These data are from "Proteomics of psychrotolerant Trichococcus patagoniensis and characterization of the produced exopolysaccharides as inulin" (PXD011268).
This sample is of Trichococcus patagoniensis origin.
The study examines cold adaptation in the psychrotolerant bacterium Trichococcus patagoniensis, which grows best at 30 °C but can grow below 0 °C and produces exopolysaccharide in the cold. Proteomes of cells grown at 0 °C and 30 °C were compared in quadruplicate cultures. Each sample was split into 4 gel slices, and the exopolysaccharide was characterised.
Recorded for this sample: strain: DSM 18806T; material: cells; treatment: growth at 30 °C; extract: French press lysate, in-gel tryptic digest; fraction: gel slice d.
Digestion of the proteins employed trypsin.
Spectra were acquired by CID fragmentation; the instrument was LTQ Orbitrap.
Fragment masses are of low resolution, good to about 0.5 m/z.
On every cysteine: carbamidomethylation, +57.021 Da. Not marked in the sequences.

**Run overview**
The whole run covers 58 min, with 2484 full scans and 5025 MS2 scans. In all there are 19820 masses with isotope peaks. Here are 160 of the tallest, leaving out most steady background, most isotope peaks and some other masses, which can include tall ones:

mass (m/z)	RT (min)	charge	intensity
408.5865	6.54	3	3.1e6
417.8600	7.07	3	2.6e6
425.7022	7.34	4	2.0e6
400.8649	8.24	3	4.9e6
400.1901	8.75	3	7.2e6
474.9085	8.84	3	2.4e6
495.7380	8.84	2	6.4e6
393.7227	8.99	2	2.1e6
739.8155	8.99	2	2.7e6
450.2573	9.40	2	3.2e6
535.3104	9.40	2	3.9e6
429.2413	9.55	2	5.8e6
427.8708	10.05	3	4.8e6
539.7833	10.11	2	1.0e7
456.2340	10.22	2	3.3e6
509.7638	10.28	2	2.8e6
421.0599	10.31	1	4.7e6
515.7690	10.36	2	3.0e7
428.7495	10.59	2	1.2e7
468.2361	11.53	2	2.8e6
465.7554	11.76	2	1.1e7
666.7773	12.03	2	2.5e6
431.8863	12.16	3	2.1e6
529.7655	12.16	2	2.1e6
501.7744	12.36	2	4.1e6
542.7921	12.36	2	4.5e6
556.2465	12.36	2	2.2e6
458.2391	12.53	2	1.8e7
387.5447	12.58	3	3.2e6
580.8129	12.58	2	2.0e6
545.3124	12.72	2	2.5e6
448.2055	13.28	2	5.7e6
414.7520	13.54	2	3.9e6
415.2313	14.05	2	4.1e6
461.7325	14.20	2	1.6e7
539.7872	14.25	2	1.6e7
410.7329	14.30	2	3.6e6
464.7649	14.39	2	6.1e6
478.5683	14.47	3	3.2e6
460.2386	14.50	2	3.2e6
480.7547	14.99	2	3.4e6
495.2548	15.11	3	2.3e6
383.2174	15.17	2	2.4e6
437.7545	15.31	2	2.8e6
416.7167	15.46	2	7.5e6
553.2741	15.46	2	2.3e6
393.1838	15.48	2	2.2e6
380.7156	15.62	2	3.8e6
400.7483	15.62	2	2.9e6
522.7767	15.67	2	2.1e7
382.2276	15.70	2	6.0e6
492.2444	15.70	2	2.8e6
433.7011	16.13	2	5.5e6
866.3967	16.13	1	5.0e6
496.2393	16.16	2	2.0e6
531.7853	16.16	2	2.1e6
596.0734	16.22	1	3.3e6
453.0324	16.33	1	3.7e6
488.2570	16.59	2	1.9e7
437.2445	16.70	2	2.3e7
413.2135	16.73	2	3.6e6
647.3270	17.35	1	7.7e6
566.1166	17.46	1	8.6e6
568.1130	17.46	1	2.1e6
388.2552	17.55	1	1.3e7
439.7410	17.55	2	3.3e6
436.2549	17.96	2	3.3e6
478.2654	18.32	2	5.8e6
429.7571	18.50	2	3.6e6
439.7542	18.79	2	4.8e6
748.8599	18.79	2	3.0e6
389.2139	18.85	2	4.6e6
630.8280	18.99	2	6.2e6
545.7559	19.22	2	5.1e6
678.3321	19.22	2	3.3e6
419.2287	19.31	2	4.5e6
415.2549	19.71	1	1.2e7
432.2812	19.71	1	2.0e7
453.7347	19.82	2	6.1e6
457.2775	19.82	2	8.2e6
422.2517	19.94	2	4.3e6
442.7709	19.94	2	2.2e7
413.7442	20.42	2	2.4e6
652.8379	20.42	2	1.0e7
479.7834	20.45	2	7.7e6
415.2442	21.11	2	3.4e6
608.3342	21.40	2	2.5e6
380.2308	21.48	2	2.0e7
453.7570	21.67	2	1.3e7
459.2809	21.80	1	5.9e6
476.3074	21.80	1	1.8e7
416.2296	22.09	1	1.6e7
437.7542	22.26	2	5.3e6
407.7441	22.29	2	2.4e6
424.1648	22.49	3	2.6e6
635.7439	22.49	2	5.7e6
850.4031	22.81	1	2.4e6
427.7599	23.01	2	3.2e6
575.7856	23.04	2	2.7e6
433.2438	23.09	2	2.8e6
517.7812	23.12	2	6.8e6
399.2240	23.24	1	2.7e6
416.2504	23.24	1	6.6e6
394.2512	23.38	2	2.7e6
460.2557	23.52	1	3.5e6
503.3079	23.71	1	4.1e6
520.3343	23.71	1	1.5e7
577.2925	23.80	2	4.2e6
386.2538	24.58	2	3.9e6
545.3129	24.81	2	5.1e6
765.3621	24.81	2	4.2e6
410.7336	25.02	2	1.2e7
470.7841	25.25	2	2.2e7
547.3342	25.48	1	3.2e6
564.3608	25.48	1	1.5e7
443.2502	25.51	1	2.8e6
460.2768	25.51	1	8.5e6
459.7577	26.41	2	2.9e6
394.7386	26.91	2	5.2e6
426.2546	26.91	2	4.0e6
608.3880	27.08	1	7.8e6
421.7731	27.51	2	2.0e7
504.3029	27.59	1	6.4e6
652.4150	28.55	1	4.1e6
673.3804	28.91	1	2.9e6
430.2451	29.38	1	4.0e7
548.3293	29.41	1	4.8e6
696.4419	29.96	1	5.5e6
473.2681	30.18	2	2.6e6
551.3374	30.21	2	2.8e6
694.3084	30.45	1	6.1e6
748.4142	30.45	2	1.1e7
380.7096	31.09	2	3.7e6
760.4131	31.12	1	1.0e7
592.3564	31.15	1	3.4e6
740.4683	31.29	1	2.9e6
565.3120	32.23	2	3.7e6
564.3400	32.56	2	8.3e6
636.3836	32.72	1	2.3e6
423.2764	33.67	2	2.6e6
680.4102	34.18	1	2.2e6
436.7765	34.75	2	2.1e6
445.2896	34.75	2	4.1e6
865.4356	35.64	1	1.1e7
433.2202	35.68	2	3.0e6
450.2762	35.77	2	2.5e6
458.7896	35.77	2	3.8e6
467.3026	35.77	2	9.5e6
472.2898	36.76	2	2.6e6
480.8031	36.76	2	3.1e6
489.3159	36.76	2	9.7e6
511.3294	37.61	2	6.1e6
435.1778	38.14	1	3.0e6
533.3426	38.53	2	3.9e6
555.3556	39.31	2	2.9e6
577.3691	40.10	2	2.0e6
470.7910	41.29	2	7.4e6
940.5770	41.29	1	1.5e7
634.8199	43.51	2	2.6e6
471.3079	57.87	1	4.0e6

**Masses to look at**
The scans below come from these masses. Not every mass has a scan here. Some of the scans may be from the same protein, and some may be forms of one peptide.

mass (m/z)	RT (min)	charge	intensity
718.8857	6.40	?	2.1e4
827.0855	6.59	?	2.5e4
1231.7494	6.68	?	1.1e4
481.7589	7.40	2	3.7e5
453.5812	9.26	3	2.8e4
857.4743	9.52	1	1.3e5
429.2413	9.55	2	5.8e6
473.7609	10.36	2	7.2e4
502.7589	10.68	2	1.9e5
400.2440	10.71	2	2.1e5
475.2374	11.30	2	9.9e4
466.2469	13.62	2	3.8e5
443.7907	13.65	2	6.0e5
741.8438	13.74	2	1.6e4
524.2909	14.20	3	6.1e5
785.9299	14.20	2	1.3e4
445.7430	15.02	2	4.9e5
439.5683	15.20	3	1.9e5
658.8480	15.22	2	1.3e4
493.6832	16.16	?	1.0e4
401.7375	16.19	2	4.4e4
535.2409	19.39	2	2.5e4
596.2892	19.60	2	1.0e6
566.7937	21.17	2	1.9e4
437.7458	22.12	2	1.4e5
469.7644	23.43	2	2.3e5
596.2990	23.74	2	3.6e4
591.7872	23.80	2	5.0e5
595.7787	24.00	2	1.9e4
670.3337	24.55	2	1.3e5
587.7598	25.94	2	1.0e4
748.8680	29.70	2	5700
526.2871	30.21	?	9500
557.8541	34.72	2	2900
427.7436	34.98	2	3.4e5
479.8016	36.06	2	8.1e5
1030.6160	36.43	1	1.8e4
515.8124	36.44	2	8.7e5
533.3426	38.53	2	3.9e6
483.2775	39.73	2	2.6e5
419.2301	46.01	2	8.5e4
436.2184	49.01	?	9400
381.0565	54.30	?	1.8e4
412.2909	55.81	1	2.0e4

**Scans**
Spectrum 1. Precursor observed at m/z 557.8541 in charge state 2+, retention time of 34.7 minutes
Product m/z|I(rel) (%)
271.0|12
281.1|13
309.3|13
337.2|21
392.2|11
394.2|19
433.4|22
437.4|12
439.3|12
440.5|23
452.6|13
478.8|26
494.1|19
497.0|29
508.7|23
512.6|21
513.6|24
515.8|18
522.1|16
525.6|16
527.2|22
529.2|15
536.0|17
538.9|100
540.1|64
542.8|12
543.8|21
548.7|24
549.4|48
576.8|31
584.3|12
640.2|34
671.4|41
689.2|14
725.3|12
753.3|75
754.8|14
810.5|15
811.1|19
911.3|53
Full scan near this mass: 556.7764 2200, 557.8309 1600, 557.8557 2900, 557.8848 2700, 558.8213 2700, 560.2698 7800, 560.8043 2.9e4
Marked peaks:
527.2 → b5
640.2 → b6
753.3 → b7
810.5 → b8
911.3 → b9
548.7 → precursor-H2O 2+
Best candidate: RLGISLLGTGK (98%)
Source protein: Small ribosomal subunit protein uS4 (rpsD, A0A2T5IR70)

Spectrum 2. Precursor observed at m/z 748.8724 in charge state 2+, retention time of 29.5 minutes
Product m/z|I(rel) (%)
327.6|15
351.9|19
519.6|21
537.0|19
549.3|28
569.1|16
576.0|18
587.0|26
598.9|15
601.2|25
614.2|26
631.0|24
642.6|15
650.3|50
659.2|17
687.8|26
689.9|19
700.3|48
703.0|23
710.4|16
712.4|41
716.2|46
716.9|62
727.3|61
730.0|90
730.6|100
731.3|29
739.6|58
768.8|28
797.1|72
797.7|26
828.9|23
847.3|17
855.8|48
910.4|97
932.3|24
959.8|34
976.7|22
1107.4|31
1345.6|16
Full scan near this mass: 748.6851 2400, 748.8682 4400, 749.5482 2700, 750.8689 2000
Marked peaks:
650.3 → y5
797.1 → y6
910.4 → y7
519.6 → y8 2+
587.0 → b5
700.3 → b6
847.3 → b7
1107.4 → b9
569.1 → b5-H2O
739.6 → precursor-H2O 2+
Best candidate: LSEEQIFIM[Oxidation]NEK (99%)
Source protein: Oligopeptide transport system permease protein (C8U37_10835, A0A2T5IKW4)

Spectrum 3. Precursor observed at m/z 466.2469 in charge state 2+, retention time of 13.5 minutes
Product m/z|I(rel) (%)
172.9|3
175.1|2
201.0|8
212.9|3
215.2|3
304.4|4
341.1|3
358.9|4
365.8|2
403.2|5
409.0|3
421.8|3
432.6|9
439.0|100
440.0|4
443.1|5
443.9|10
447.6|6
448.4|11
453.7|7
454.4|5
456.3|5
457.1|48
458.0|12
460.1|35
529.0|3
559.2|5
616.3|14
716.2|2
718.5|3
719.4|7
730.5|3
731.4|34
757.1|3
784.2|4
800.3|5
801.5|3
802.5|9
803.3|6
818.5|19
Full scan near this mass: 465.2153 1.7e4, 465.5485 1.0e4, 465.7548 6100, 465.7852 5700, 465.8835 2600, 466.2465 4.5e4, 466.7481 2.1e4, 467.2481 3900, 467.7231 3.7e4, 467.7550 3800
Marked peaks: nothing assigned
Best candidate: no confident match

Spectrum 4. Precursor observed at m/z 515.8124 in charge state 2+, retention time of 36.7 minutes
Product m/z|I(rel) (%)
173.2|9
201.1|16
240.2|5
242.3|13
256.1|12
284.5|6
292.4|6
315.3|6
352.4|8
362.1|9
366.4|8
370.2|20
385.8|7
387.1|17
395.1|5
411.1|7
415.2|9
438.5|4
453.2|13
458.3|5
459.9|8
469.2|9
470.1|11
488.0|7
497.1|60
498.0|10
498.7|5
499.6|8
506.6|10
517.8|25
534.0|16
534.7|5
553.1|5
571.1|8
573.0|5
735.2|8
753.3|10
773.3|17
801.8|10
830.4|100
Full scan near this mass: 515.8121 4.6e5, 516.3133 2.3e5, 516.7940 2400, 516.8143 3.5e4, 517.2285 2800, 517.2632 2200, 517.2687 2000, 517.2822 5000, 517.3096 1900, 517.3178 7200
Marked peaks:
773.3 → y7
830.4 → y8
201.1 → b2
387.1 → b4
458.3 → b5
571.1 → b6
240.2 → b3-H2O
553.1 → b6-H2O
753.3 → b8-H2O
506.6 → precursor-H2O 2+
Best candidate: SIGEAISILK (98%)
Source protein: Large ribosomal subunit protein uL22 (rplV, A0A2T5IP96)

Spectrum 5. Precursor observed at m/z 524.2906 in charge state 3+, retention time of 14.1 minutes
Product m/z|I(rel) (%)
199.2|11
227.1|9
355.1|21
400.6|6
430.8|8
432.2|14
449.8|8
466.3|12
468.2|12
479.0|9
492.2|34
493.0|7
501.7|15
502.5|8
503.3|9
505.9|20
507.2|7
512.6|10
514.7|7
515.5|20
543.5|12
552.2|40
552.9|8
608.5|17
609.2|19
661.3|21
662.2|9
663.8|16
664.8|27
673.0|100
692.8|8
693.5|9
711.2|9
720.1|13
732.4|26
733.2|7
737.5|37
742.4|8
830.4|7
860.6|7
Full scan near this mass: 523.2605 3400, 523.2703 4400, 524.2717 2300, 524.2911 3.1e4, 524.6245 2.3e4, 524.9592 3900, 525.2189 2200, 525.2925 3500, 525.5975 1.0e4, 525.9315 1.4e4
Marked peaks:
503.3 → y4
661.3 → y6
732.4 → y7
860.6 → y8
430.8 → y8 2+
466.3 → y9 2+
501.7 → y10 2+
552.2 → y11 2+
609.2 → y12 2+
673.0 → y13 2+
737.5 → y14 2+
492.2 → y14 3+
227.1 → b2
355.1 → b3
468.2 → b4
711.2 → b7
663.8 → y13-H2O 2+
662.2 → y6 isotope
733.2 → y7 isotope
Best candidate: PEQITAAKASAQTVR (99%)
Source protein: Large ribosomal subunit protein uL22 (rplV, A0A2T5IP96)

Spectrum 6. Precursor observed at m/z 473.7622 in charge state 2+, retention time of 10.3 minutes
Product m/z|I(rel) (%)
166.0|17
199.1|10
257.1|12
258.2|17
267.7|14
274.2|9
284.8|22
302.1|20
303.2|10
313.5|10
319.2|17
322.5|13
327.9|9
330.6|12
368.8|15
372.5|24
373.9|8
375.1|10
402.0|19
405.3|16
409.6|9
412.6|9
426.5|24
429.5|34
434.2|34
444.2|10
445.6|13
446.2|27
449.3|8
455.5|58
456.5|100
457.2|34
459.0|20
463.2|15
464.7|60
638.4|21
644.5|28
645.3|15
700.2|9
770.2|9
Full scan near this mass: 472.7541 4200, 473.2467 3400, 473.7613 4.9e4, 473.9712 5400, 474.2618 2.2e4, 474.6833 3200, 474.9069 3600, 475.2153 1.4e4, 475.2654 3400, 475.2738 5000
Marked peaks:
434.2 → y3
274.2 → y4 2+
402.0 → y7 2+
303.2 → y2 or b4
644.5 → y5 or b7
464.7 → precursor-H2O 2+
Best candidate: GSASPIMKR (99%)
Source protein: Large ribosomal subunit protein uL22 (rplV, A0A2T5IP96)

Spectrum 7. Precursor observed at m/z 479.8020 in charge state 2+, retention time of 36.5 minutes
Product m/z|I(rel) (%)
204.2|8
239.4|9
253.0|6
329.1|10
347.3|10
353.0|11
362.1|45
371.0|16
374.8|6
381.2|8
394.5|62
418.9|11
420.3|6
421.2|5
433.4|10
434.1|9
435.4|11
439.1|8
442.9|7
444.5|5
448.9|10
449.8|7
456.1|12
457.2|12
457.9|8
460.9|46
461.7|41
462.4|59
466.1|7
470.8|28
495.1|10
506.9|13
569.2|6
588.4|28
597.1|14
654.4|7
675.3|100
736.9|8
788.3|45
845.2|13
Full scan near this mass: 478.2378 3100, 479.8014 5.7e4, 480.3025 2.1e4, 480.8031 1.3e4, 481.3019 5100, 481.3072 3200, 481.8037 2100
Compared with scan 1, this peptide measures about 156.10 Da lighter. Shifted by that mass: scan 1's b5 to 371.0 (b4 here), b7 to 597.1 (b6 here), b8 to 654.4 (b7 here).
Marked peaks:
204.2 → y2
362.1 → y4
588.4 → y6
675.3 → y7
788.3 → y8
394.5 → y8 2+
845.2 → y9
371.0 → b4
597.1 → b6
654.4 → b7
457.2 → y5-H2O
353.0 → b4-H2O
466.1 → b5-H2O
456.1 → a5
569.2 → a6
470.8 → precursor-H2O 2+
Best candidate: LGISLLGTGK (99%)
Source protein: Small ribosomal subunit protein uS4 (rpsD, A0A2T5IR70)

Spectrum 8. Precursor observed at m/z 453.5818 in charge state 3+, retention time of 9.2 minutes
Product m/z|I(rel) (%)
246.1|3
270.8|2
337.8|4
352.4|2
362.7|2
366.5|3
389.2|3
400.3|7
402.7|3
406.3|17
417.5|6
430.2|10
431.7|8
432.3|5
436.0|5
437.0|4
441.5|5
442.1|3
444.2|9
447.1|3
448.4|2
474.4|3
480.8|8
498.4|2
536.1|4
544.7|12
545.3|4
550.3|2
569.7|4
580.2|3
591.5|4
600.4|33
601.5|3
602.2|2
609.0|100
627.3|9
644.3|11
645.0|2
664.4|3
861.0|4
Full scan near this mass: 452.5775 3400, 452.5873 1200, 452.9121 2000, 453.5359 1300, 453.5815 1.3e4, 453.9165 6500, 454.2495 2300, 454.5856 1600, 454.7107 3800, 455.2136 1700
Marked peaks:
431.7 → y7 2+
480.8 → y8 2+
544.7 → y9 2+
609.0 → y10 2+
406.3 → y10 3+
644.3 → y11 2+
430.2 → y11 3+
627.3 → b6
550.3 → b10 2+
Best candidate: AAQQVEEQKSLK (99%)
Source protein: Type IV pilus assembly protein PilO (C8U37_102111, A0A2T5IQA6)

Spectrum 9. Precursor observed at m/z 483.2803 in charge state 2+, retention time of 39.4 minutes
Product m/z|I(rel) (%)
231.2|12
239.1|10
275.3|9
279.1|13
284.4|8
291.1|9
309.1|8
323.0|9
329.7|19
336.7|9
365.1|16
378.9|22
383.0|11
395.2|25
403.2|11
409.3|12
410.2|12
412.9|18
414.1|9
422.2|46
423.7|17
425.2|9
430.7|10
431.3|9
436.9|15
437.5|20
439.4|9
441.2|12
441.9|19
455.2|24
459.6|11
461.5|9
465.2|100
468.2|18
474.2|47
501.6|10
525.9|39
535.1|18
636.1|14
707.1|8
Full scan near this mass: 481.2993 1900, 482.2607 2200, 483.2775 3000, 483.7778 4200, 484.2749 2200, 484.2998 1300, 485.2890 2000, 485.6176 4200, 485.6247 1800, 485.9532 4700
Marked peaks:
422.2 → y3
535.1 → y4
636.1 → y5
707.1 → y6
474.2 → precursor-H2O 2+
Best candidate: [Gln->pyro-Glu]-QFATLFKK (99%)
Source protein: Small ribosomal subunit protein uS4 (rpsD, A0A2T5IR70)

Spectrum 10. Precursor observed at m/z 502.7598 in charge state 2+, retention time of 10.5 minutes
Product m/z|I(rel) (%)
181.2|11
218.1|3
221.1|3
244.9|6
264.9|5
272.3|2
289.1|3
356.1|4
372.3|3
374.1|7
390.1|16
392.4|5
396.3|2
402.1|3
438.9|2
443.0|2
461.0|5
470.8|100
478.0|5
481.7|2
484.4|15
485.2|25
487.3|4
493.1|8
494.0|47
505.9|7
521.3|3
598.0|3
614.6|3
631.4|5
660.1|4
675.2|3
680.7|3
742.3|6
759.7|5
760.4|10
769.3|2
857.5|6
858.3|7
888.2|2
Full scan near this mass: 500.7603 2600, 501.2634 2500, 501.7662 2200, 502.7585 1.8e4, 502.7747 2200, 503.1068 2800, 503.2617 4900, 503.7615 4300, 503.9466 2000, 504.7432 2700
Marked peaks:
218.1 → y2
289.1 → y3
390.1 → y4
631.4 → y6
760.4 → y7
857.5 → y8
374.1 → b3
858.3 → b8
485.2 → y5-H2O
742.3 → y7-H2O
356.1 → b3-H2O
769.3 → b7-H2O
494.0 → precursor-H2O 2+
Best candidate: M[Oxidation]PEQITAAK (99%)
Source protein: Large ribosomal subunit protein uL22 (rplV, A0A2T5IP96)

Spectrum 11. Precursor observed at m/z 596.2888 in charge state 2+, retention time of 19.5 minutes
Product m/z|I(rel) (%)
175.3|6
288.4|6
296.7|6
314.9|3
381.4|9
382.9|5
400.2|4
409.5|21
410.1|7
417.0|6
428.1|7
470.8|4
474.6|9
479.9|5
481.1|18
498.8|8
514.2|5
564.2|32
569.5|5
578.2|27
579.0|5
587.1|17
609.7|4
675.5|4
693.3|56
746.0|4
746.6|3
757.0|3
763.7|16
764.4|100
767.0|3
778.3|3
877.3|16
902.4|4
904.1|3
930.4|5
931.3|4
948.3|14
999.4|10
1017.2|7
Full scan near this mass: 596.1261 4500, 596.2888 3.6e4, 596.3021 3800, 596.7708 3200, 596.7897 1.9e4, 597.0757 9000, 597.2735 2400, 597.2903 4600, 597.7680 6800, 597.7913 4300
Marked peaks:
417.0 → y3
564.2 → y4
693.3 → y5
764.4 → y6
877.3 → y7
948.3 → y8
474.6 → y8 2+
314.9 → b3
428.1 → b4
904.1 → b8
1017.2 → b9
930.4 → y8-H2O
410.1 → b4-H2O
481.1 → b5-H2O
999.4 → b9-H2O
587.1 → precursor-H2O 2+
Best candidate: ENALAEM[Oxidation]EIR (99%)
Source protein: UPF0145 protein C8U37_1214 (C8U37_1214, A0A2T5ICS8)

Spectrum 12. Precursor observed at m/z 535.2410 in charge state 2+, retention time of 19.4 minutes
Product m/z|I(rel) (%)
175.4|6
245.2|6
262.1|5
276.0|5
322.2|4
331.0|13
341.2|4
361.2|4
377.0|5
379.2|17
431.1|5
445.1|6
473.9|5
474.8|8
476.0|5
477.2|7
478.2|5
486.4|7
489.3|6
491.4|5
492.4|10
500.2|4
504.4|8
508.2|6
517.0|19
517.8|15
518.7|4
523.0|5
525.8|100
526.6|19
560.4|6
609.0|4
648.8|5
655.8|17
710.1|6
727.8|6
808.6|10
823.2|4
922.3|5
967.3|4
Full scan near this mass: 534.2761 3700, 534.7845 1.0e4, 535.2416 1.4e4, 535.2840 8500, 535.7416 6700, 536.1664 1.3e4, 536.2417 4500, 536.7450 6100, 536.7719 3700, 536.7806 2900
Marked peaks:
175.4 → y1
322.2 → y2
379.2 → y3
492.4 → y4
808.6 → y7
262.1 → b2
377.0 → b3
361.2 → y3-H2O
245.2 → b2-NH3
525.8 → precursor-H2O 2+
Best candidate: NM[Oxidation]DNSIGFR (99%)
Source protein: Putative pre-16S rRNA nuclease (C8U37_101184, A0A2T5IR99)

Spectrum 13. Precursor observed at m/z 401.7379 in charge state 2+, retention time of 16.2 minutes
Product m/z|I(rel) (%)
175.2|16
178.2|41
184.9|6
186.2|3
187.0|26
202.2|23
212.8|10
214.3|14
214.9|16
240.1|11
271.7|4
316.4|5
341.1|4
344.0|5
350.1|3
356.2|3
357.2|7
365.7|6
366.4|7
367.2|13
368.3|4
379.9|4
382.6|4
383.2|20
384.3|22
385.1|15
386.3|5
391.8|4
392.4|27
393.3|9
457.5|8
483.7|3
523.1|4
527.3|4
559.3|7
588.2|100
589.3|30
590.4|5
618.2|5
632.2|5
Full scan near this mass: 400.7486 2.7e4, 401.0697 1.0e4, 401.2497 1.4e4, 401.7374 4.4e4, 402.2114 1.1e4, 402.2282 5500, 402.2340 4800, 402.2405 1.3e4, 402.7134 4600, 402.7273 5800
Marked peaks: nothing assigned
Best candidate: unassigned

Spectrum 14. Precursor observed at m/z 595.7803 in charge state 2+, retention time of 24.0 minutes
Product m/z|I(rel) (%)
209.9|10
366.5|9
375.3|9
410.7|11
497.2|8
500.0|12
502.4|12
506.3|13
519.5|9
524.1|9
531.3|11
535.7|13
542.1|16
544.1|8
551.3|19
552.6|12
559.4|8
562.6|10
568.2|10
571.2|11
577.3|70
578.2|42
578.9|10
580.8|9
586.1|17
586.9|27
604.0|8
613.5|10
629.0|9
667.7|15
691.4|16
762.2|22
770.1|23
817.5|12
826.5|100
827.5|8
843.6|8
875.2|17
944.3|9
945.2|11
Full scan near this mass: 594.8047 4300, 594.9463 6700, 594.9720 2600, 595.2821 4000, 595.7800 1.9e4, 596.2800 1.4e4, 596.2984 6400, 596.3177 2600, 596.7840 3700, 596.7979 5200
Marked peaks:
375.3 → y3
506.3 → y4
577.3 → y5
691.4 → y6
762.2 → y7
875.2 → y8
500.0 → b5
945.2 → b9
586.9 → precursor-H2O 2+
Best candidate: ADELANAMEAR (99%)
Source protein: Energy-coupling factor transporter transmembrane protein EcfT (ecfT, A0A2T5IHJ6)

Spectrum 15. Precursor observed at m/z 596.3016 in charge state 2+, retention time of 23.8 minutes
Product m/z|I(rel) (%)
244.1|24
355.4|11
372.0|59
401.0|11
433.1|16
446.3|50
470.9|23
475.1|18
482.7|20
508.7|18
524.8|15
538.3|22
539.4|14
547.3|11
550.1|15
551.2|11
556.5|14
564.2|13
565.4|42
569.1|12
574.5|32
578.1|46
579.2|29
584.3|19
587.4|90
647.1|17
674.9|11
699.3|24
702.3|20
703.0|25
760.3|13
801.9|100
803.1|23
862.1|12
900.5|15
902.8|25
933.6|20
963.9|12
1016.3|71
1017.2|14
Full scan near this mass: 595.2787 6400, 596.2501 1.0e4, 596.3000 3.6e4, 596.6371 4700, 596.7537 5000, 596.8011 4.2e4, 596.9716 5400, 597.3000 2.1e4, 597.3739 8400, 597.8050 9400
Marked peaks:
244.1 → y2
372.0 → y3
584.3 → y5
699.3 → y6
933.6 → y8
475.1 → b4-H2O
587.4 → precursor-H2O 2+
Best candidate: EEAYDLVQPK (99%)
Source protein: Adenylosuccinate lyase (C8U37_11340, A0A2T5IIG7)

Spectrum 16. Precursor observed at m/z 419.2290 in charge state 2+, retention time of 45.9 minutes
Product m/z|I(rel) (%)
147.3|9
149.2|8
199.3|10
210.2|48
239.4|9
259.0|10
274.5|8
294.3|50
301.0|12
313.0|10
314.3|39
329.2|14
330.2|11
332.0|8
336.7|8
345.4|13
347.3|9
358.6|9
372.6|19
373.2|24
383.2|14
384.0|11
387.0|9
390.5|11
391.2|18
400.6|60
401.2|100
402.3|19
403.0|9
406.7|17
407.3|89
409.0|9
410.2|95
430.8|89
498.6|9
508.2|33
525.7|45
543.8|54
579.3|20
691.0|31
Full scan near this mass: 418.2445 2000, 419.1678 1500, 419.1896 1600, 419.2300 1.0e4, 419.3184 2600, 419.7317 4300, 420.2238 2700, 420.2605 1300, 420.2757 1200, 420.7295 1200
Against scan 9, this peptide measures about 128.10 Da lighter. Moved by the same mass: that scan's y3 to 294.3 (y2 here), y4 to 407.3 (y3 here), y5 to 508.2 (y4 here), y6 to 579.3 (y5 here).
Marked peaks:
147.3 → y1
294.3 → y2
407.3 → y3
508.2 → y4
579.3 → y5
259.0 → b2
313.0 → b3-NH3
410.2 → precursor-H2O 2+
Best candidate: [Gln->pyro-Glu]-QFATLFK (95%)
Source protein: Small ribosomal subunit protein uS4 (rpsD, A0A2T5IR70)

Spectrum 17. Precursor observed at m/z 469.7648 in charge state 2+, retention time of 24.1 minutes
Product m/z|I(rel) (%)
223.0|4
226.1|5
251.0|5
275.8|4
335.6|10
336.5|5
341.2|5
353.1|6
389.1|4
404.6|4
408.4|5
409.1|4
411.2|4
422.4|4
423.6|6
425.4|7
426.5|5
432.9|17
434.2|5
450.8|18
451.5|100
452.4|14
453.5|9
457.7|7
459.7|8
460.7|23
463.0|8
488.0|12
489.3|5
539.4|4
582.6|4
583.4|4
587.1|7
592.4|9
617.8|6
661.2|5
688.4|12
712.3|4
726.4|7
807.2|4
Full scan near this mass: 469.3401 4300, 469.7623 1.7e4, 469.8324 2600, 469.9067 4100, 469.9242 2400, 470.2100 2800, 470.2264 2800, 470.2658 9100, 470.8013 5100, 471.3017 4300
Marked peaks:
389.1 → y3
488.0 → y4
587.1 → y5
688.4 → y6
251.0 → b2
450.8 → b4
807.2 → b7
335.6 → y6-H2O 2+
432.9 → b4-H2O
661.2 → b6-H2O
223.0 → a2
460.7 → precursor-H2O 2+
Best candidate: YSTVVEKI (98%)
Source protein: RNA-binding protein (C8U37_101100, A0A2T5IR11)

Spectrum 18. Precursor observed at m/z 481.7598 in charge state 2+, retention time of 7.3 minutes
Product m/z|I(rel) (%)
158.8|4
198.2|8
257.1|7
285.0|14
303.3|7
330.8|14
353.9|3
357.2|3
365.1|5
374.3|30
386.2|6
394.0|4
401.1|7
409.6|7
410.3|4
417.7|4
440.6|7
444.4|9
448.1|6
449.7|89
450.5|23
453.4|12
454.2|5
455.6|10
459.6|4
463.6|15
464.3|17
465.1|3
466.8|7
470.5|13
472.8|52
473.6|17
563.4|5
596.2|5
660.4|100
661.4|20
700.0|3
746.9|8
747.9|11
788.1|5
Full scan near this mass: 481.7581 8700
Marked peaks:
563.4 → y4
330.8 → y5 2+
374.3 → y6 2+
453.4 → y8 2+
444.4 → y8-H2O 2+
198.2 → b3-H2O
660.4 → y5 or b7
472.8 → precursor-H2O 2+
Best candidate: GSASPIM[Oxidation]KR (99%)
Source protein: Large ribosomal subunit protein uL22 (rplV, A0A2T5IP96)

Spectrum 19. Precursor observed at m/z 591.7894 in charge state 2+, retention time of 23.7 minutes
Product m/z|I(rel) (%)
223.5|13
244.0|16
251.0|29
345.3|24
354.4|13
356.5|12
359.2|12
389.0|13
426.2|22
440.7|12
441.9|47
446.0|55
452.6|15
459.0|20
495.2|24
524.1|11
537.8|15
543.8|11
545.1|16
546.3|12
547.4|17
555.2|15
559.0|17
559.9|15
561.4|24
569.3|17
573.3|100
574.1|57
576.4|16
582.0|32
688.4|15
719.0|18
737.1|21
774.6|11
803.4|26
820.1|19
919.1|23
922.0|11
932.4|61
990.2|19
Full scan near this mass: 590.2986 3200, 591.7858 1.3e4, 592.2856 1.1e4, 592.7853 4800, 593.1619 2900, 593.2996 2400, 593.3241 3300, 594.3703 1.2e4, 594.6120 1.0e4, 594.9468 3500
Marked peaks:
345.3 → y3
446.0 → y4
688.4 → y6
803.4 → y7
932.4 → y8
251.0 → b2
495.2 → b4
737.1 → b6
820.1 → b7-H2O
Best candidate: SYEDELTVAR (99%)
Source protein: UPF0145 protein C8U37_1214 (C8U37_1214, A0A2T5ICS8)

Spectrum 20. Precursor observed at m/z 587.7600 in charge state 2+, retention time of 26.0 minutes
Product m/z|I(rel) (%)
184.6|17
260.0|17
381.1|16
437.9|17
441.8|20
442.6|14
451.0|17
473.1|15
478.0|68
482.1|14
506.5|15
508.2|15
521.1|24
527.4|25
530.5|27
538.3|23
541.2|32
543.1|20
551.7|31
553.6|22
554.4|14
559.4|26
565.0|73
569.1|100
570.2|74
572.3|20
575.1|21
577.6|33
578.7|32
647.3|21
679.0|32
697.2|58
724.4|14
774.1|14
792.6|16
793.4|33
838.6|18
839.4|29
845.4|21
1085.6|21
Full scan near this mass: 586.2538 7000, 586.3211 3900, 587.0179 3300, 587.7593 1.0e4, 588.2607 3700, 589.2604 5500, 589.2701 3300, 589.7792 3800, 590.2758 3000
Marked peaks:
381.1 → y3
478.0 → y4
724.4 → y6
839.4 → y7
530.5 → y9 2+
451.0 → b4
697.2 → b6
Best candidate: DGYDFVPM[Oxidation]SK (99%)
Source protein: Carbon starvation protein CstA (C8U37_12813, A0A2T5I9I1)

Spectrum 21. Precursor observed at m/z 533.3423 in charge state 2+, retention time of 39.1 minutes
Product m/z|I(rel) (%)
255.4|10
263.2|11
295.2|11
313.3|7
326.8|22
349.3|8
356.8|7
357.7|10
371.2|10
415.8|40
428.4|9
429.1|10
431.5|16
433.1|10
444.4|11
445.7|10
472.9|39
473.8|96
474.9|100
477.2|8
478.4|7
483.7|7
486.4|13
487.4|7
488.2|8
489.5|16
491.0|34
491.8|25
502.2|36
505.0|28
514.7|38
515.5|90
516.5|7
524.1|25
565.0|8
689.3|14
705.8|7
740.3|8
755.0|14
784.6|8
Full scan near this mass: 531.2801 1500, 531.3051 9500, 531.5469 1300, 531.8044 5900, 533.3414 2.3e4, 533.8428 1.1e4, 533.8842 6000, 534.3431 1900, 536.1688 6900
Marked peaks: nothing assigned
Best candidate: no reliable match

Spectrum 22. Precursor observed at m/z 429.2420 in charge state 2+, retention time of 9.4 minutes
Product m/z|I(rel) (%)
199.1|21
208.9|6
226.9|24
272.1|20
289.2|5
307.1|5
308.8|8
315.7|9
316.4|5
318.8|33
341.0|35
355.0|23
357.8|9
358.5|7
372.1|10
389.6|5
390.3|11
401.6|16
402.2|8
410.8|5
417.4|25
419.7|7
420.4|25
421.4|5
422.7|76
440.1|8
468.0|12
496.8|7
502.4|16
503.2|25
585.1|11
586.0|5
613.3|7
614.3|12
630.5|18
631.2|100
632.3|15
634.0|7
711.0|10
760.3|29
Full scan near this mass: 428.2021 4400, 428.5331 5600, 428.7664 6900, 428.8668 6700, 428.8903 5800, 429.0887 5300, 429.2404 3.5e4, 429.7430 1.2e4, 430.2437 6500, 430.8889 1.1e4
Compared with scan 5, the neutral mass is about 713.38 Da lighter. Shared peaks include that scan's b2, b3 and b4.
Marked peaks:
289.2 → y3
503.2 → y5
631.2 → y6
760.3 → y7
226.9 → b2
355.0 → b3
468.0 → b4
613.3 → y6-H2O
307.1 → y6-H2O 2+
208.9 → b2-H2O
440.1 → a4
632.3 → y6 isotope
Best candidate: PEQITAAK (99%)
Source protein: Large ribosomal subunit protein uL22 (rplV, A0A2T5IP96)

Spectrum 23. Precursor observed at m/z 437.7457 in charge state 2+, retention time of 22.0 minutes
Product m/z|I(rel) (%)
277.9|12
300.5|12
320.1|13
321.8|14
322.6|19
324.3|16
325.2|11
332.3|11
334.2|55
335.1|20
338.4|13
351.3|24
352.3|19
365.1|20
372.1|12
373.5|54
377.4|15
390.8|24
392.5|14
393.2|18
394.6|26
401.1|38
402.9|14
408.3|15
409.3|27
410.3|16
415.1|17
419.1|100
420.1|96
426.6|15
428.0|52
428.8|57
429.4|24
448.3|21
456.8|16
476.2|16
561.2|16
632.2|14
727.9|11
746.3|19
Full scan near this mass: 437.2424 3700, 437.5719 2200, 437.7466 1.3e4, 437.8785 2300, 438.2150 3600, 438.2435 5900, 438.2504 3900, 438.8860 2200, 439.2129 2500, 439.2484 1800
Marked peaks:
277.9 → y2
448.3 → y4
561.2 → y5
632.2 → y6
746.3 → y7
373.5 → y7 2+
409.3 → y8 2+ or b5-H2O
428.8 → precursor-H2O 2+
Best candidate: GANAIIGMK (99%)
Source protein: UPF0145 protein C8U37_1214 (C8U37_1214, A0A2T5ICS8)

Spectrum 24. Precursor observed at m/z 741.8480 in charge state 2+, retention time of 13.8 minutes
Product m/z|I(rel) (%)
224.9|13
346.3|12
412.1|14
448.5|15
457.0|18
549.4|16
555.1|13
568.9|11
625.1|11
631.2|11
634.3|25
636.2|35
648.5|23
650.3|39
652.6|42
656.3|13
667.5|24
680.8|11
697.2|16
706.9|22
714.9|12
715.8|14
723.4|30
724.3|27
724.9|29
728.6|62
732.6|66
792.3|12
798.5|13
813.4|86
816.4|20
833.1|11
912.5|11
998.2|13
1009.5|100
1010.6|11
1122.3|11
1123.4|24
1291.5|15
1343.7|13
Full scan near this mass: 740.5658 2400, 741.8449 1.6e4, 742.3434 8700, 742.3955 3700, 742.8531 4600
Marked peaks:
549.4 → y5
650.3 → y6
813.4 → y7
912.5 → y8
1009.5 → y9
1123.4 → y10
833.1 → b8
1122.3 → b11
816.4 → b8-NH3
1291.5 → b13-NH3
457.0 → y8 2+ or b5-NH3
732.6 → precursor-H2O 2+
1010.6 → y9 isotope
Best candidate: STGNNPVYTTSGER (99%)
Source protein: General stress protein 13 (C8U37_112117, A0A2T5IJ48)

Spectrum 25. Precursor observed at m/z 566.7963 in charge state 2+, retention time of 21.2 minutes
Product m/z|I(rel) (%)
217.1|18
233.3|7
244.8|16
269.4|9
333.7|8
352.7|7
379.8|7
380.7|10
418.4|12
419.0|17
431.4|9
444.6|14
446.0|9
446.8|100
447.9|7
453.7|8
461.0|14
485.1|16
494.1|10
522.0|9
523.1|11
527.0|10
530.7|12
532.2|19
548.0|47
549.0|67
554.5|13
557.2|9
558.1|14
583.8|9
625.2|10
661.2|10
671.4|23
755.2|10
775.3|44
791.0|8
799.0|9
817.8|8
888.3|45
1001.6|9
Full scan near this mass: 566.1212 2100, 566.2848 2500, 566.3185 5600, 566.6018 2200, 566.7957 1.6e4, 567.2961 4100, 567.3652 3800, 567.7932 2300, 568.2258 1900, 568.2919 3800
Marked peaks:
532.2 → y5
661.2 → y6
775.3 → y7
888.3 → y8
444.6 → y8 2+
1001.6 → y9
755.2 → b7-NH3
217.1 → a2
Best candidate: MLINEGNVSR (99%)
Source protein: Putative pre-16S rRNA nuclease (C8U37_101184, A0A2T5IR99)

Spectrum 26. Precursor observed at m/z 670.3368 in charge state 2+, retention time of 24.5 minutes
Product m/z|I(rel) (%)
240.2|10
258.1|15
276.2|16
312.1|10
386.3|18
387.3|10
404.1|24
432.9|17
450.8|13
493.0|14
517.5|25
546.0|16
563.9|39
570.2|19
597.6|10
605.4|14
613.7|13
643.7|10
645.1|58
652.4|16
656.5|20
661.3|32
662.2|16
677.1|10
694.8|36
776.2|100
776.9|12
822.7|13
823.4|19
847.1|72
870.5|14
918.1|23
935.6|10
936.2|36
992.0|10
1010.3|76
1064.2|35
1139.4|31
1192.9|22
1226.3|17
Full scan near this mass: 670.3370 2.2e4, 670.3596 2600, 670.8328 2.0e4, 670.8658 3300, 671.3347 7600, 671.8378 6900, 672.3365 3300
Marked peaks:
276.2 → y2
404.1 → y3
645.1 → y5
776.2 → y6
847.1 → y7
1010.3 → y8
1139.4 → y9
570.2 → y9 2+
1226.3 → y10
613.7 → y10 2+
493.0 → b4
563.9 → b5
823.4 → b7
936.2 → b8
1064.2 → b9
258.1 → y2-H2O
312.1 → b3-H2O
546.0 → b5-H2O
677.1 → b6-H2O
918.1 → b8-H2O
661.3 → precursor-H2O 2+
Best candidate: LSEYAMQLQEK (99%)
Source protein: Small ribosomal subunit protein uS4 (rpsD, A0A2T5IR70)

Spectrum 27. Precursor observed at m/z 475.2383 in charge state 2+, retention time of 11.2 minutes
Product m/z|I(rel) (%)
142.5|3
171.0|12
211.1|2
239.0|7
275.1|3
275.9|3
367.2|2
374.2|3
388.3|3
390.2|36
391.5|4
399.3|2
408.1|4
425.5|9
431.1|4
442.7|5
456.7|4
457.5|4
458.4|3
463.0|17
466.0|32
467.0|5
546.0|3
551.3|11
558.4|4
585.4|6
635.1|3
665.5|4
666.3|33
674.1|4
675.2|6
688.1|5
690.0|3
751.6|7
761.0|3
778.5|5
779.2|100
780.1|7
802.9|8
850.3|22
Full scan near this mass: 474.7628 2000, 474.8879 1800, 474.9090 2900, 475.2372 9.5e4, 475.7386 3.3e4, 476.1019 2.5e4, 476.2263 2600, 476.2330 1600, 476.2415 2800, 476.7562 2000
Marked peaks:
551.3 → y4
666.3 → y5
779.2 → y6
390.2 → y6 2+
850.3 → y7
425.5 → y7 2+
171.0 → b2
399.3 → b4
546.0 → b5
674.1 → b6
466.0 → precursor-H2O 2+
780.1 → y6 isotope
Best candidate: VALDM[Oxidation]QEK (99%)
Source protein: PadR family transcriptional regulator PadR (C8U37_10996, A0A2T5IKI8)

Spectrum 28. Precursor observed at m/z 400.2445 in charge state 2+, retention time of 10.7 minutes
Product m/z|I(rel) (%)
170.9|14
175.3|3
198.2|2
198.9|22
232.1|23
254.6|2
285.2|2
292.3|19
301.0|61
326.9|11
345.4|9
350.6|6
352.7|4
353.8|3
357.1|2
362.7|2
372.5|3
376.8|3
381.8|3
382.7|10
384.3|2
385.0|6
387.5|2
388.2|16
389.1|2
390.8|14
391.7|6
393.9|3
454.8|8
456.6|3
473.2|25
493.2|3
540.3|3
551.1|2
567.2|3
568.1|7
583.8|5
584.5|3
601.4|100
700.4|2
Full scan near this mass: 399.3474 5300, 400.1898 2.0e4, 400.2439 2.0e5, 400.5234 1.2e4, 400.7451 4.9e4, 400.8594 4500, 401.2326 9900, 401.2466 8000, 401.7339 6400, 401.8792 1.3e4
Marked peaks:
232.1 → y2
345.4 → y3
473.2 → y4
601.4 → y5
301.0 → y5 2+
700.4 → y6
350.6 → y6 2+
198.9 → b2
326.9 → b3
170.9 → a2
540.3 → a5
Best candidate: VVQQIGR (99%)
Source protein: RNA-binding protein (C8U37_101100, A0A2T5IR11)

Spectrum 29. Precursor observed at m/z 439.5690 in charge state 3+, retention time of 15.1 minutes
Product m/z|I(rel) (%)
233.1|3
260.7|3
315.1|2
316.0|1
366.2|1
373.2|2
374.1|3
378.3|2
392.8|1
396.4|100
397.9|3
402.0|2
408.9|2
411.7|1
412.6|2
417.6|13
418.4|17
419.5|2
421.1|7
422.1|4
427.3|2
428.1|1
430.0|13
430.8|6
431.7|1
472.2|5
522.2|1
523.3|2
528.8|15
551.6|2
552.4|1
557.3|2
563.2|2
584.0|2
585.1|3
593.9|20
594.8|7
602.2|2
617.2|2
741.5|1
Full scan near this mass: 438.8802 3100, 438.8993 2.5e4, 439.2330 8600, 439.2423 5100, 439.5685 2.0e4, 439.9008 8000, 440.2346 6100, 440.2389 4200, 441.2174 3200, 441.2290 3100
Marked peaks:
472.2 → y9 2+
528.8 → y10 2+
374.1 → b3
557.3 → b10 2+
233.1 → a2
Best candidate: M[Oxidation]IITTTAHVEGK (90%)
Source protein: UPF0145 protein C8U37_1214 (C8U37_1214, A0A2T5ICS8)

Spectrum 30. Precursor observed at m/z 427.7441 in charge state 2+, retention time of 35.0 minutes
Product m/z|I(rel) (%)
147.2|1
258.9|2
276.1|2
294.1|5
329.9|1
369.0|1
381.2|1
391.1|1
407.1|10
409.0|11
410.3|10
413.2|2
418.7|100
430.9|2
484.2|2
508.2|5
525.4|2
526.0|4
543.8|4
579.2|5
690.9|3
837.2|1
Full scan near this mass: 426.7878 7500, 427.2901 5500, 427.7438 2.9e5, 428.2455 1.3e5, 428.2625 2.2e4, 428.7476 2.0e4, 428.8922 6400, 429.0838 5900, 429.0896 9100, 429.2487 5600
Against scan 16, this peptide measures about 17.03 Da heavier. Recurring here: scan 16's y2, y3, y4 and y5.
Marked peaks:
294.1 → y2
407.1 → y3
508.2 → y4
579.2 → y5
430.9 → b4-NH3
418.7 → precursor-H2O 2+
Best candidate: QFATLFK (99%)
Source protein: Small ribosomal subunit protein uS4 (rpsD, A0A2T5IR70)

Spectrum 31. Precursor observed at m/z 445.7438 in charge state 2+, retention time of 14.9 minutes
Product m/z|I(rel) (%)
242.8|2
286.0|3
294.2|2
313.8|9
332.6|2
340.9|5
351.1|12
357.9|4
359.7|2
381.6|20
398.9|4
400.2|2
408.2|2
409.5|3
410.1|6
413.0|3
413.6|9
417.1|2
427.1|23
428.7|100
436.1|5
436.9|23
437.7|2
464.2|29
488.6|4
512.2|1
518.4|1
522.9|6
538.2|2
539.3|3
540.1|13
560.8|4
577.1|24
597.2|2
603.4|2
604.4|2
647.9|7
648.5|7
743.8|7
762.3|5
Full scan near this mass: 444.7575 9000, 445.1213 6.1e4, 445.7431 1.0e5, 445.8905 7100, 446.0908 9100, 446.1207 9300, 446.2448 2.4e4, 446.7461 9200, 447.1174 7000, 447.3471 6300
Relative to scan 23, the neutral mass is about 16.00 Da heavier. Shifted by that mass, divided by the ion's charge: scan 23's y4 to 464.2, y5 to 577.1, y7 to 762.3, y7 2+ to 381.6.
Marked peaks:
351.1 → y3
464.2 → y4
577.1 → y5
762.3 → y7
381.6 → y7 2+
313.8 → b4
427.1 → b5
540.1 → b6
597.2 → b7
410.1 → b5-NH3
286.0 → a4
436.9 → precursor-H2O 2+
Best candidate: GANAIIGM[Oxidation]K (99%)
Source protein: UPF0145 protein C8U37_1214 (C8U37_1214, A0A2T5ICS8)

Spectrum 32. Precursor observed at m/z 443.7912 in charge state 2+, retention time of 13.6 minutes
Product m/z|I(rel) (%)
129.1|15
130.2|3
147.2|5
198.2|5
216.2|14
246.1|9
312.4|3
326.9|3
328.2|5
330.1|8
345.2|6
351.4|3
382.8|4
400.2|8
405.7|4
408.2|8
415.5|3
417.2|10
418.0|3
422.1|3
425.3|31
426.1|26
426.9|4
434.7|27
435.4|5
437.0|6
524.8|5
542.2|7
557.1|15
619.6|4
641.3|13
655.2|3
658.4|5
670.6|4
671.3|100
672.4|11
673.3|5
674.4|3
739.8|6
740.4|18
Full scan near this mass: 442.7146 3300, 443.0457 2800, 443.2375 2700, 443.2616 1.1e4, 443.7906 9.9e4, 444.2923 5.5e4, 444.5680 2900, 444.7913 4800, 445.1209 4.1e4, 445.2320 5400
Marked peaks:
147.2 → y1
246.1 → y2
345.2 → y3
557.1 → y5
671.3 → y6
400.2 → y7 2+
216.2 → b2
330.1 → b3
542.2 → b5
641.3 → b6
740.4 → b7
129.1 → y1-H2O
328.2 → y3-NH3
198.2 → b2-H2O
425.3 → b4-H2O
434.7 → precursor-H2O 2+
672.4 → y6 isotope
Best candidate: SKNLVVVK (99%)
Source protein: Small ribosomal subunit protein uS4 (rpsD, A0A2T5IR70)

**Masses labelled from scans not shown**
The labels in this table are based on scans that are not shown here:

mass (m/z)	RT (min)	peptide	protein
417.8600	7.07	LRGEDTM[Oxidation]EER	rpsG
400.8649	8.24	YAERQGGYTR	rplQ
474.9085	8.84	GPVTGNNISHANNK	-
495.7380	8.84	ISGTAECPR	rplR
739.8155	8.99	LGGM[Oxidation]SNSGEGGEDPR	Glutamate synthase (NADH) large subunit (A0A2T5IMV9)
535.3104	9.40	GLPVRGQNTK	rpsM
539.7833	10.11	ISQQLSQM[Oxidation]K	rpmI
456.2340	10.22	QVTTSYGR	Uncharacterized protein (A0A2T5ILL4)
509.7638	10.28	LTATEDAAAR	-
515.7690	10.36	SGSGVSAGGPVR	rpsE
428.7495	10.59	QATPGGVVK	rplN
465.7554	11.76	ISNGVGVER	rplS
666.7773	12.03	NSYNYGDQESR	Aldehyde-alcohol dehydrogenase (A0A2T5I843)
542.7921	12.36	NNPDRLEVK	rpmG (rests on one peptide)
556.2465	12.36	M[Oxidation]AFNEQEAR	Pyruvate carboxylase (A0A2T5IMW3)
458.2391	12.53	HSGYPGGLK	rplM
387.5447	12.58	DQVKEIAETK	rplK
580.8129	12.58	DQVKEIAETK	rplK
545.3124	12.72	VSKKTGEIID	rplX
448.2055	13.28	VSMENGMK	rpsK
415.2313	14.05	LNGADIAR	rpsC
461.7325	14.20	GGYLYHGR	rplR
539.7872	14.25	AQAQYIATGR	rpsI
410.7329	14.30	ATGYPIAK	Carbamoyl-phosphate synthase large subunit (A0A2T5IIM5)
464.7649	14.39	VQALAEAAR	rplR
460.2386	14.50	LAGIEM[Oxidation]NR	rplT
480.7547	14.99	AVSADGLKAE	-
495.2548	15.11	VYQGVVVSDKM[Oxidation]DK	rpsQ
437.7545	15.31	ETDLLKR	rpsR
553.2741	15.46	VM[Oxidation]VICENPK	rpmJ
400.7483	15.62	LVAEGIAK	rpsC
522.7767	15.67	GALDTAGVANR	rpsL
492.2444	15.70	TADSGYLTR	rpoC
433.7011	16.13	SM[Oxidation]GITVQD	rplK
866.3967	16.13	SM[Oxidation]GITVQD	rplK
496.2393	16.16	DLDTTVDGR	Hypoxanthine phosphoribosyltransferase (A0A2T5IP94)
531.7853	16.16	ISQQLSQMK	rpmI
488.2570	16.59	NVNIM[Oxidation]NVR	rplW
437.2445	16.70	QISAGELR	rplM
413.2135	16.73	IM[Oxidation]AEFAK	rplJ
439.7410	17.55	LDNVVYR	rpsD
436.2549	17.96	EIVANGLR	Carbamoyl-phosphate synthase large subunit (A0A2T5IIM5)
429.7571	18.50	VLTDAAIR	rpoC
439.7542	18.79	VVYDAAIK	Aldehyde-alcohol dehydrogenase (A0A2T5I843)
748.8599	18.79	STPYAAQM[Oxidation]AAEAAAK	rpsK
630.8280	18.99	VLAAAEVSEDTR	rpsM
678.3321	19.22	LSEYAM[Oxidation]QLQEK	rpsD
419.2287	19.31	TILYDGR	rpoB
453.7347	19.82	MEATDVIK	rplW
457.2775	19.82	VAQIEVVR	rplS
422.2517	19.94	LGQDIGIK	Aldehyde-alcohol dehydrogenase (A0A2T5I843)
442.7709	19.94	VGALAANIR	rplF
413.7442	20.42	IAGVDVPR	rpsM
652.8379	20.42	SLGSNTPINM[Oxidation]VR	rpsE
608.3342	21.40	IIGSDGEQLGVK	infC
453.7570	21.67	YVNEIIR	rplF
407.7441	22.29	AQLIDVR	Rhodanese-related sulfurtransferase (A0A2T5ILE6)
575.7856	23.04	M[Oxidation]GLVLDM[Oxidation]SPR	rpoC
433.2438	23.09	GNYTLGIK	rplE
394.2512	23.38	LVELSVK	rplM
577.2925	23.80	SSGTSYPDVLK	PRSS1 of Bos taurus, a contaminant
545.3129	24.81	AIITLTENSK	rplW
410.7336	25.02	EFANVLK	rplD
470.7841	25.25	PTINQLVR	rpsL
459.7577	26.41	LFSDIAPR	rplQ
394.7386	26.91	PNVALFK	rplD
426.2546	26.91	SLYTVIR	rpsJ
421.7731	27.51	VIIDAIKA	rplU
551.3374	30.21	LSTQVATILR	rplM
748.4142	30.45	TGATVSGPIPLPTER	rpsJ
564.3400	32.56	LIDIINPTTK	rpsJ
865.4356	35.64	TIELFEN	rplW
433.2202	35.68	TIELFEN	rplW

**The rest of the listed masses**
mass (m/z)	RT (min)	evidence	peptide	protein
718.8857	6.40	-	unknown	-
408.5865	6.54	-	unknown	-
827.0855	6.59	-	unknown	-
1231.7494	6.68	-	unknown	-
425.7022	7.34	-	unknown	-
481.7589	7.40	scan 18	GSASPIM[Oxidation]KR	rplV
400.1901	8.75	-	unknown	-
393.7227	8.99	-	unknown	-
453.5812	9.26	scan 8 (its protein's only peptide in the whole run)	AAQQVEEQKSLK	Type IV pilus assembly protein PilO (A0A2T5IQA6) (rests on one peptide)
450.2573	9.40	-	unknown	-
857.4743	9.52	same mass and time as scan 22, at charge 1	PEQITAAK	rplV
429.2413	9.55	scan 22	PEQITAAK	rplV
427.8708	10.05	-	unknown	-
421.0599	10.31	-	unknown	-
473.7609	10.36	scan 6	GSASPIMKR	rplV
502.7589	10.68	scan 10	M[Oxidation]PEQITAAK	rplV
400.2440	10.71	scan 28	VVQQIGR	RNA-binding protein (A0A2T5IR11)
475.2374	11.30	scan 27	VALDM[Oxidation]QEK	PadR family transcriptional regulator PadR (A0A2T5IKI8)
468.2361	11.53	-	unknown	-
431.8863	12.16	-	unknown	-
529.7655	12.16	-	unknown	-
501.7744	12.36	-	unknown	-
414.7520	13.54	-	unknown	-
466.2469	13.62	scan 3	unknown	-
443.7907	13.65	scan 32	SKNLVVVK	rpsD
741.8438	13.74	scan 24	STGNNPVYTTSGER	General stress protein 13 (A0A2T5IJ48)
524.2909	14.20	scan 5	PEQITAAKASAQTVR	rplV
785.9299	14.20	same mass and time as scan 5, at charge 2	PEQITAAKASAQTVR	rplV
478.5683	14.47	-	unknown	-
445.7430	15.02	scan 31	GANAIIGM[Oxidation]K	UPF0145 protein C8U37_1214 (A0A2T5ICS8)
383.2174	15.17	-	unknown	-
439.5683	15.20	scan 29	M[Oxidation]IITTTAHVEGK	UPF0145 protein C8U37_1214 (A0A2T5ICS8)
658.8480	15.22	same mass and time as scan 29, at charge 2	M[Oxidation]IITTTAHVEGK	UPF0145 protein C8U37_1214 (A0A2T5ICS8)
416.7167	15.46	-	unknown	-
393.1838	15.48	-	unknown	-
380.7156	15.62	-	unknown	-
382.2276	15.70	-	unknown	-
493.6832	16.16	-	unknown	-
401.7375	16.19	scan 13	unknown	-
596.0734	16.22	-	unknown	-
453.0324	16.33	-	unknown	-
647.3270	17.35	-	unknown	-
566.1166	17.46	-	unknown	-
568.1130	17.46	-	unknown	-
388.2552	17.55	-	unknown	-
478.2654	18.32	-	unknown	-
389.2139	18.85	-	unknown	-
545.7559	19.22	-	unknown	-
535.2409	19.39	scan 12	NM[Oxidation]DNSIGFR	Putative pre-16S rRNA nuclease (A0A2T5IR99)
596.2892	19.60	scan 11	ENALAEM[Oxidation]EIR	UPF0145 protein C8U37_1214 (A0A2T5ICS8)
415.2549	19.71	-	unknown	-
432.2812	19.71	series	likely a PEG-type polymer or detergent, one of a series 44.026 Da apart in neutral mass	-
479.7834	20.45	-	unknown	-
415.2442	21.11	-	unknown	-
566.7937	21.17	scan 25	MLINEGNVSR	Putative pre-16S rRNA nuclease (A0A2T5IR99)
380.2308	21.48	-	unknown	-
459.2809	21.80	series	likely a PEG-type polymer or detergent, one of a series 44.026 Da apart in neutral mass	-
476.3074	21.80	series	likely a PEG-type polymer or detergent, one of a series 44.026 Da apart in neutral mass	-
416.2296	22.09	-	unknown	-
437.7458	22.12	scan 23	GANAIIGMK	UPF0145 protein C8U37_1214 (A0A2T5ICS8)
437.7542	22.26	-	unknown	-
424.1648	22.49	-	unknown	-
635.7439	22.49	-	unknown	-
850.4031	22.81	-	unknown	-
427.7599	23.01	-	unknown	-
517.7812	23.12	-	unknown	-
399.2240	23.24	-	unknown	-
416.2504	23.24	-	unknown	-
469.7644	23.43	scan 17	YSTVVEKI	RNA-binding protein (A0A2T5IR11)
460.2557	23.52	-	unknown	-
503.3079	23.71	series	likely a PEG-type polymer or detergent, one of a series 44.026 Da apart in neutral mass	-
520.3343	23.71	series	likely a PEG-type polymer or detergent, one of a series 44.026 Da apart in neutral mass	-
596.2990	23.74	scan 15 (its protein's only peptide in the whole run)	EEAYDLVQPK	Adenylosuccinate lyase (A0A2T5IIG7) (rests on one peptide)
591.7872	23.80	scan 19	SYEDELTVAR	UPF0145 protein C8U37_1214 (A0A2T5ICS8)
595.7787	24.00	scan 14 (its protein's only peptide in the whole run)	ADELANAMEAR	ecfT (rests on one peptide)
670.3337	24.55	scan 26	LSEYAMQLQEK	rpsD
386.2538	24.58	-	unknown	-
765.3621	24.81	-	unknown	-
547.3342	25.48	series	likely a PEG-type polymer or detergent, one of a series 44.026 Da apart in neutral mass	-
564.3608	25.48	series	likely a PEG-type polymer or detergent, one of a series 44.026 Da apart in neutral mass	-
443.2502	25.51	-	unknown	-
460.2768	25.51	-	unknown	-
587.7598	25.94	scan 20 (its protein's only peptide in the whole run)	DGYDFVPM[Oxidation]SK	Carbon starvation protein CstA (A0A2T5I9I1) (rests on one peptide)
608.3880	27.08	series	likely a PEG-type polymer or detergent, one of a series 44.026 Da apart in neutral mass	-
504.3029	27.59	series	likely a PEG-type polymer or detergent, one of a series 44.026 Da apart in neutral mass	-
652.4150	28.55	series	likely a PEG-type polymer or detergent, one of a series 44.026 Da apart in neutral mass	-
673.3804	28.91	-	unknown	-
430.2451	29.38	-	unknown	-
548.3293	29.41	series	likely a PEG-type polymer or detergent, one of a series 44.026 Da apart in neutral mass	-
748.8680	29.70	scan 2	LSEEQIFIM[Oxidation]NEK	Oligopeptide transport system permease protein (A0A2T5IKW4)
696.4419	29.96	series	likely a PEG-type polymer or detergent, one of a series 44.026 Da apart in neutral mass	-
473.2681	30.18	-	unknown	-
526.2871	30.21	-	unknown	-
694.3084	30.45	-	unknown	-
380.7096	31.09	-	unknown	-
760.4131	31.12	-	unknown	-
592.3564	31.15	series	likely a PEG-type polymer or detergent, one of a series 44.026 Da apart in neutral mass	-
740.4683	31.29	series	likely a PEG-type polymer or detergent, one of a series 44.026 Da apart in neutral mass	-
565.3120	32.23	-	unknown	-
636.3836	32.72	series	likely a PEG-type polymer or detergent, one of a series 44.026 Da apart in neutral mass	-
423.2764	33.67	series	likely a PEG-type polymer or detergent, one of a series 44.026 Da apart in neutral mass	-
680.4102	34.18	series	likely a PEG-type polymer or detergent, one of a series 44.026 Da apart in neutral mass	-
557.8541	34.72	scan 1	RLGISLLGTGK	rpsD
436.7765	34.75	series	likely a PEG-type polymer or detergent, one of a series 44.026 Da apart in neutral mass	-
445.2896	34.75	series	likely a PEG-type polymer or detergent, one of a series 44.026 Da apart in neutral mass	-
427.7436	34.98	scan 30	QFATLFK	rpsD
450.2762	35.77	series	likely a PEG-type polymer or detergent, one of a series 44.026 Da apart in neutral mass	-
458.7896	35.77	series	likely a PEG-type polymer or detergent, one of a series 44.026 Da apart in neutral mass	-
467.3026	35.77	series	likely a PEG-type polymer or detergent, one of a series 44.026 Da apart in neutral mass	-
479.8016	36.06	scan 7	LGISLLGTGK	rpsD
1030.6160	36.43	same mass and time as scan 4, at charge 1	SIGEAISILK	rplV
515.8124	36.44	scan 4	SIGEAISILK	rplV
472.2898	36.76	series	likely a PEG-type polymer or detergent, one of a series 44.026 Da apart in neutral mass	-
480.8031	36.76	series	likely a PEG-type polymer or detergent, one of a series 44.026 Da apart in neutral mass	-
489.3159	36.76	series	likely a PEG-type polymer or detergent, one of a series 44.026 Da apart in neutral mass	-
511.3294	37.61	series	likely a PEG-type polymer or detergent, one of a series 44.026 Da apart in neutral mass	-
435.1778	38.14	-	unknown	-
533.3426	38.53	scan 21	likely a PEG-type polymer or detergent, one of a series 44.026 Da apart in neutral mass	-
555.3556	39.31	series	likely a PEG-type polymer or detergent, one of a series 44.026 Da apart in neutral mass	-
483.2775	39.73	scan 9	[Gln->pyro-Glu]-QFATLFKK	rpsD
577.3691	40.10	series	likely a PEG-type polymer or detergent, one of a series 44.026 Da apart in neutral mass	-
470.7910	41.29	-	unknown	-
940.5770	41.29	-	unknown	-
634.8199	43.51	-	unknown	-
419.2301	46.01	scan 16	[Gln->pyro-Glu]-QFATLFK	rpsD
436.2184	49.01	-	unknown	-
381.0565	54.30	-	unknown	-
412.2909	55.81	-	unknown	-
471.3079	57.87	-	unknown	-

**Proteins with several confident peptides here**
- Scans 1, 7, 9, 16, 26, 30 and 32: 6 peptides of Small ribosomal subunit protein uS4 (rpsD, A0A2T5IR70). These scans cover residues 14-24, 44-54, 67-74 and 146-153 of its 203 residues.
- Scans 4, 5, 6, 10, 18 and 22: 5 peptides of Large ribosomal subunit protein uL22 (rplV, A0A2T5IP96). These scans cover residues 1-16, 33-42 and 96-104 of its 118 residues.
- Scans 11, 19, 23, 29 and 31: 4 peptides of UPF0145 protein C8U37_1214 (C8U37_1214, A0A2T5ICS8). These scans cover residues 1-12, 49-68 and 73-81 of its 113 residues.
- Scans 12 and 25: 2 peptides of Putative pre-16S rRNA nuclease (C8U37_101184, A0A2T5IR99). These scans cover residues 64-72 and 106-115 of its 138 residues.
- Scans 17 and 28: 2 peptides of RNA-binding protein (C8U37_101100, A0A2T5IR11). These scans cover residues 74-80 and 96-103 of its 103 residues.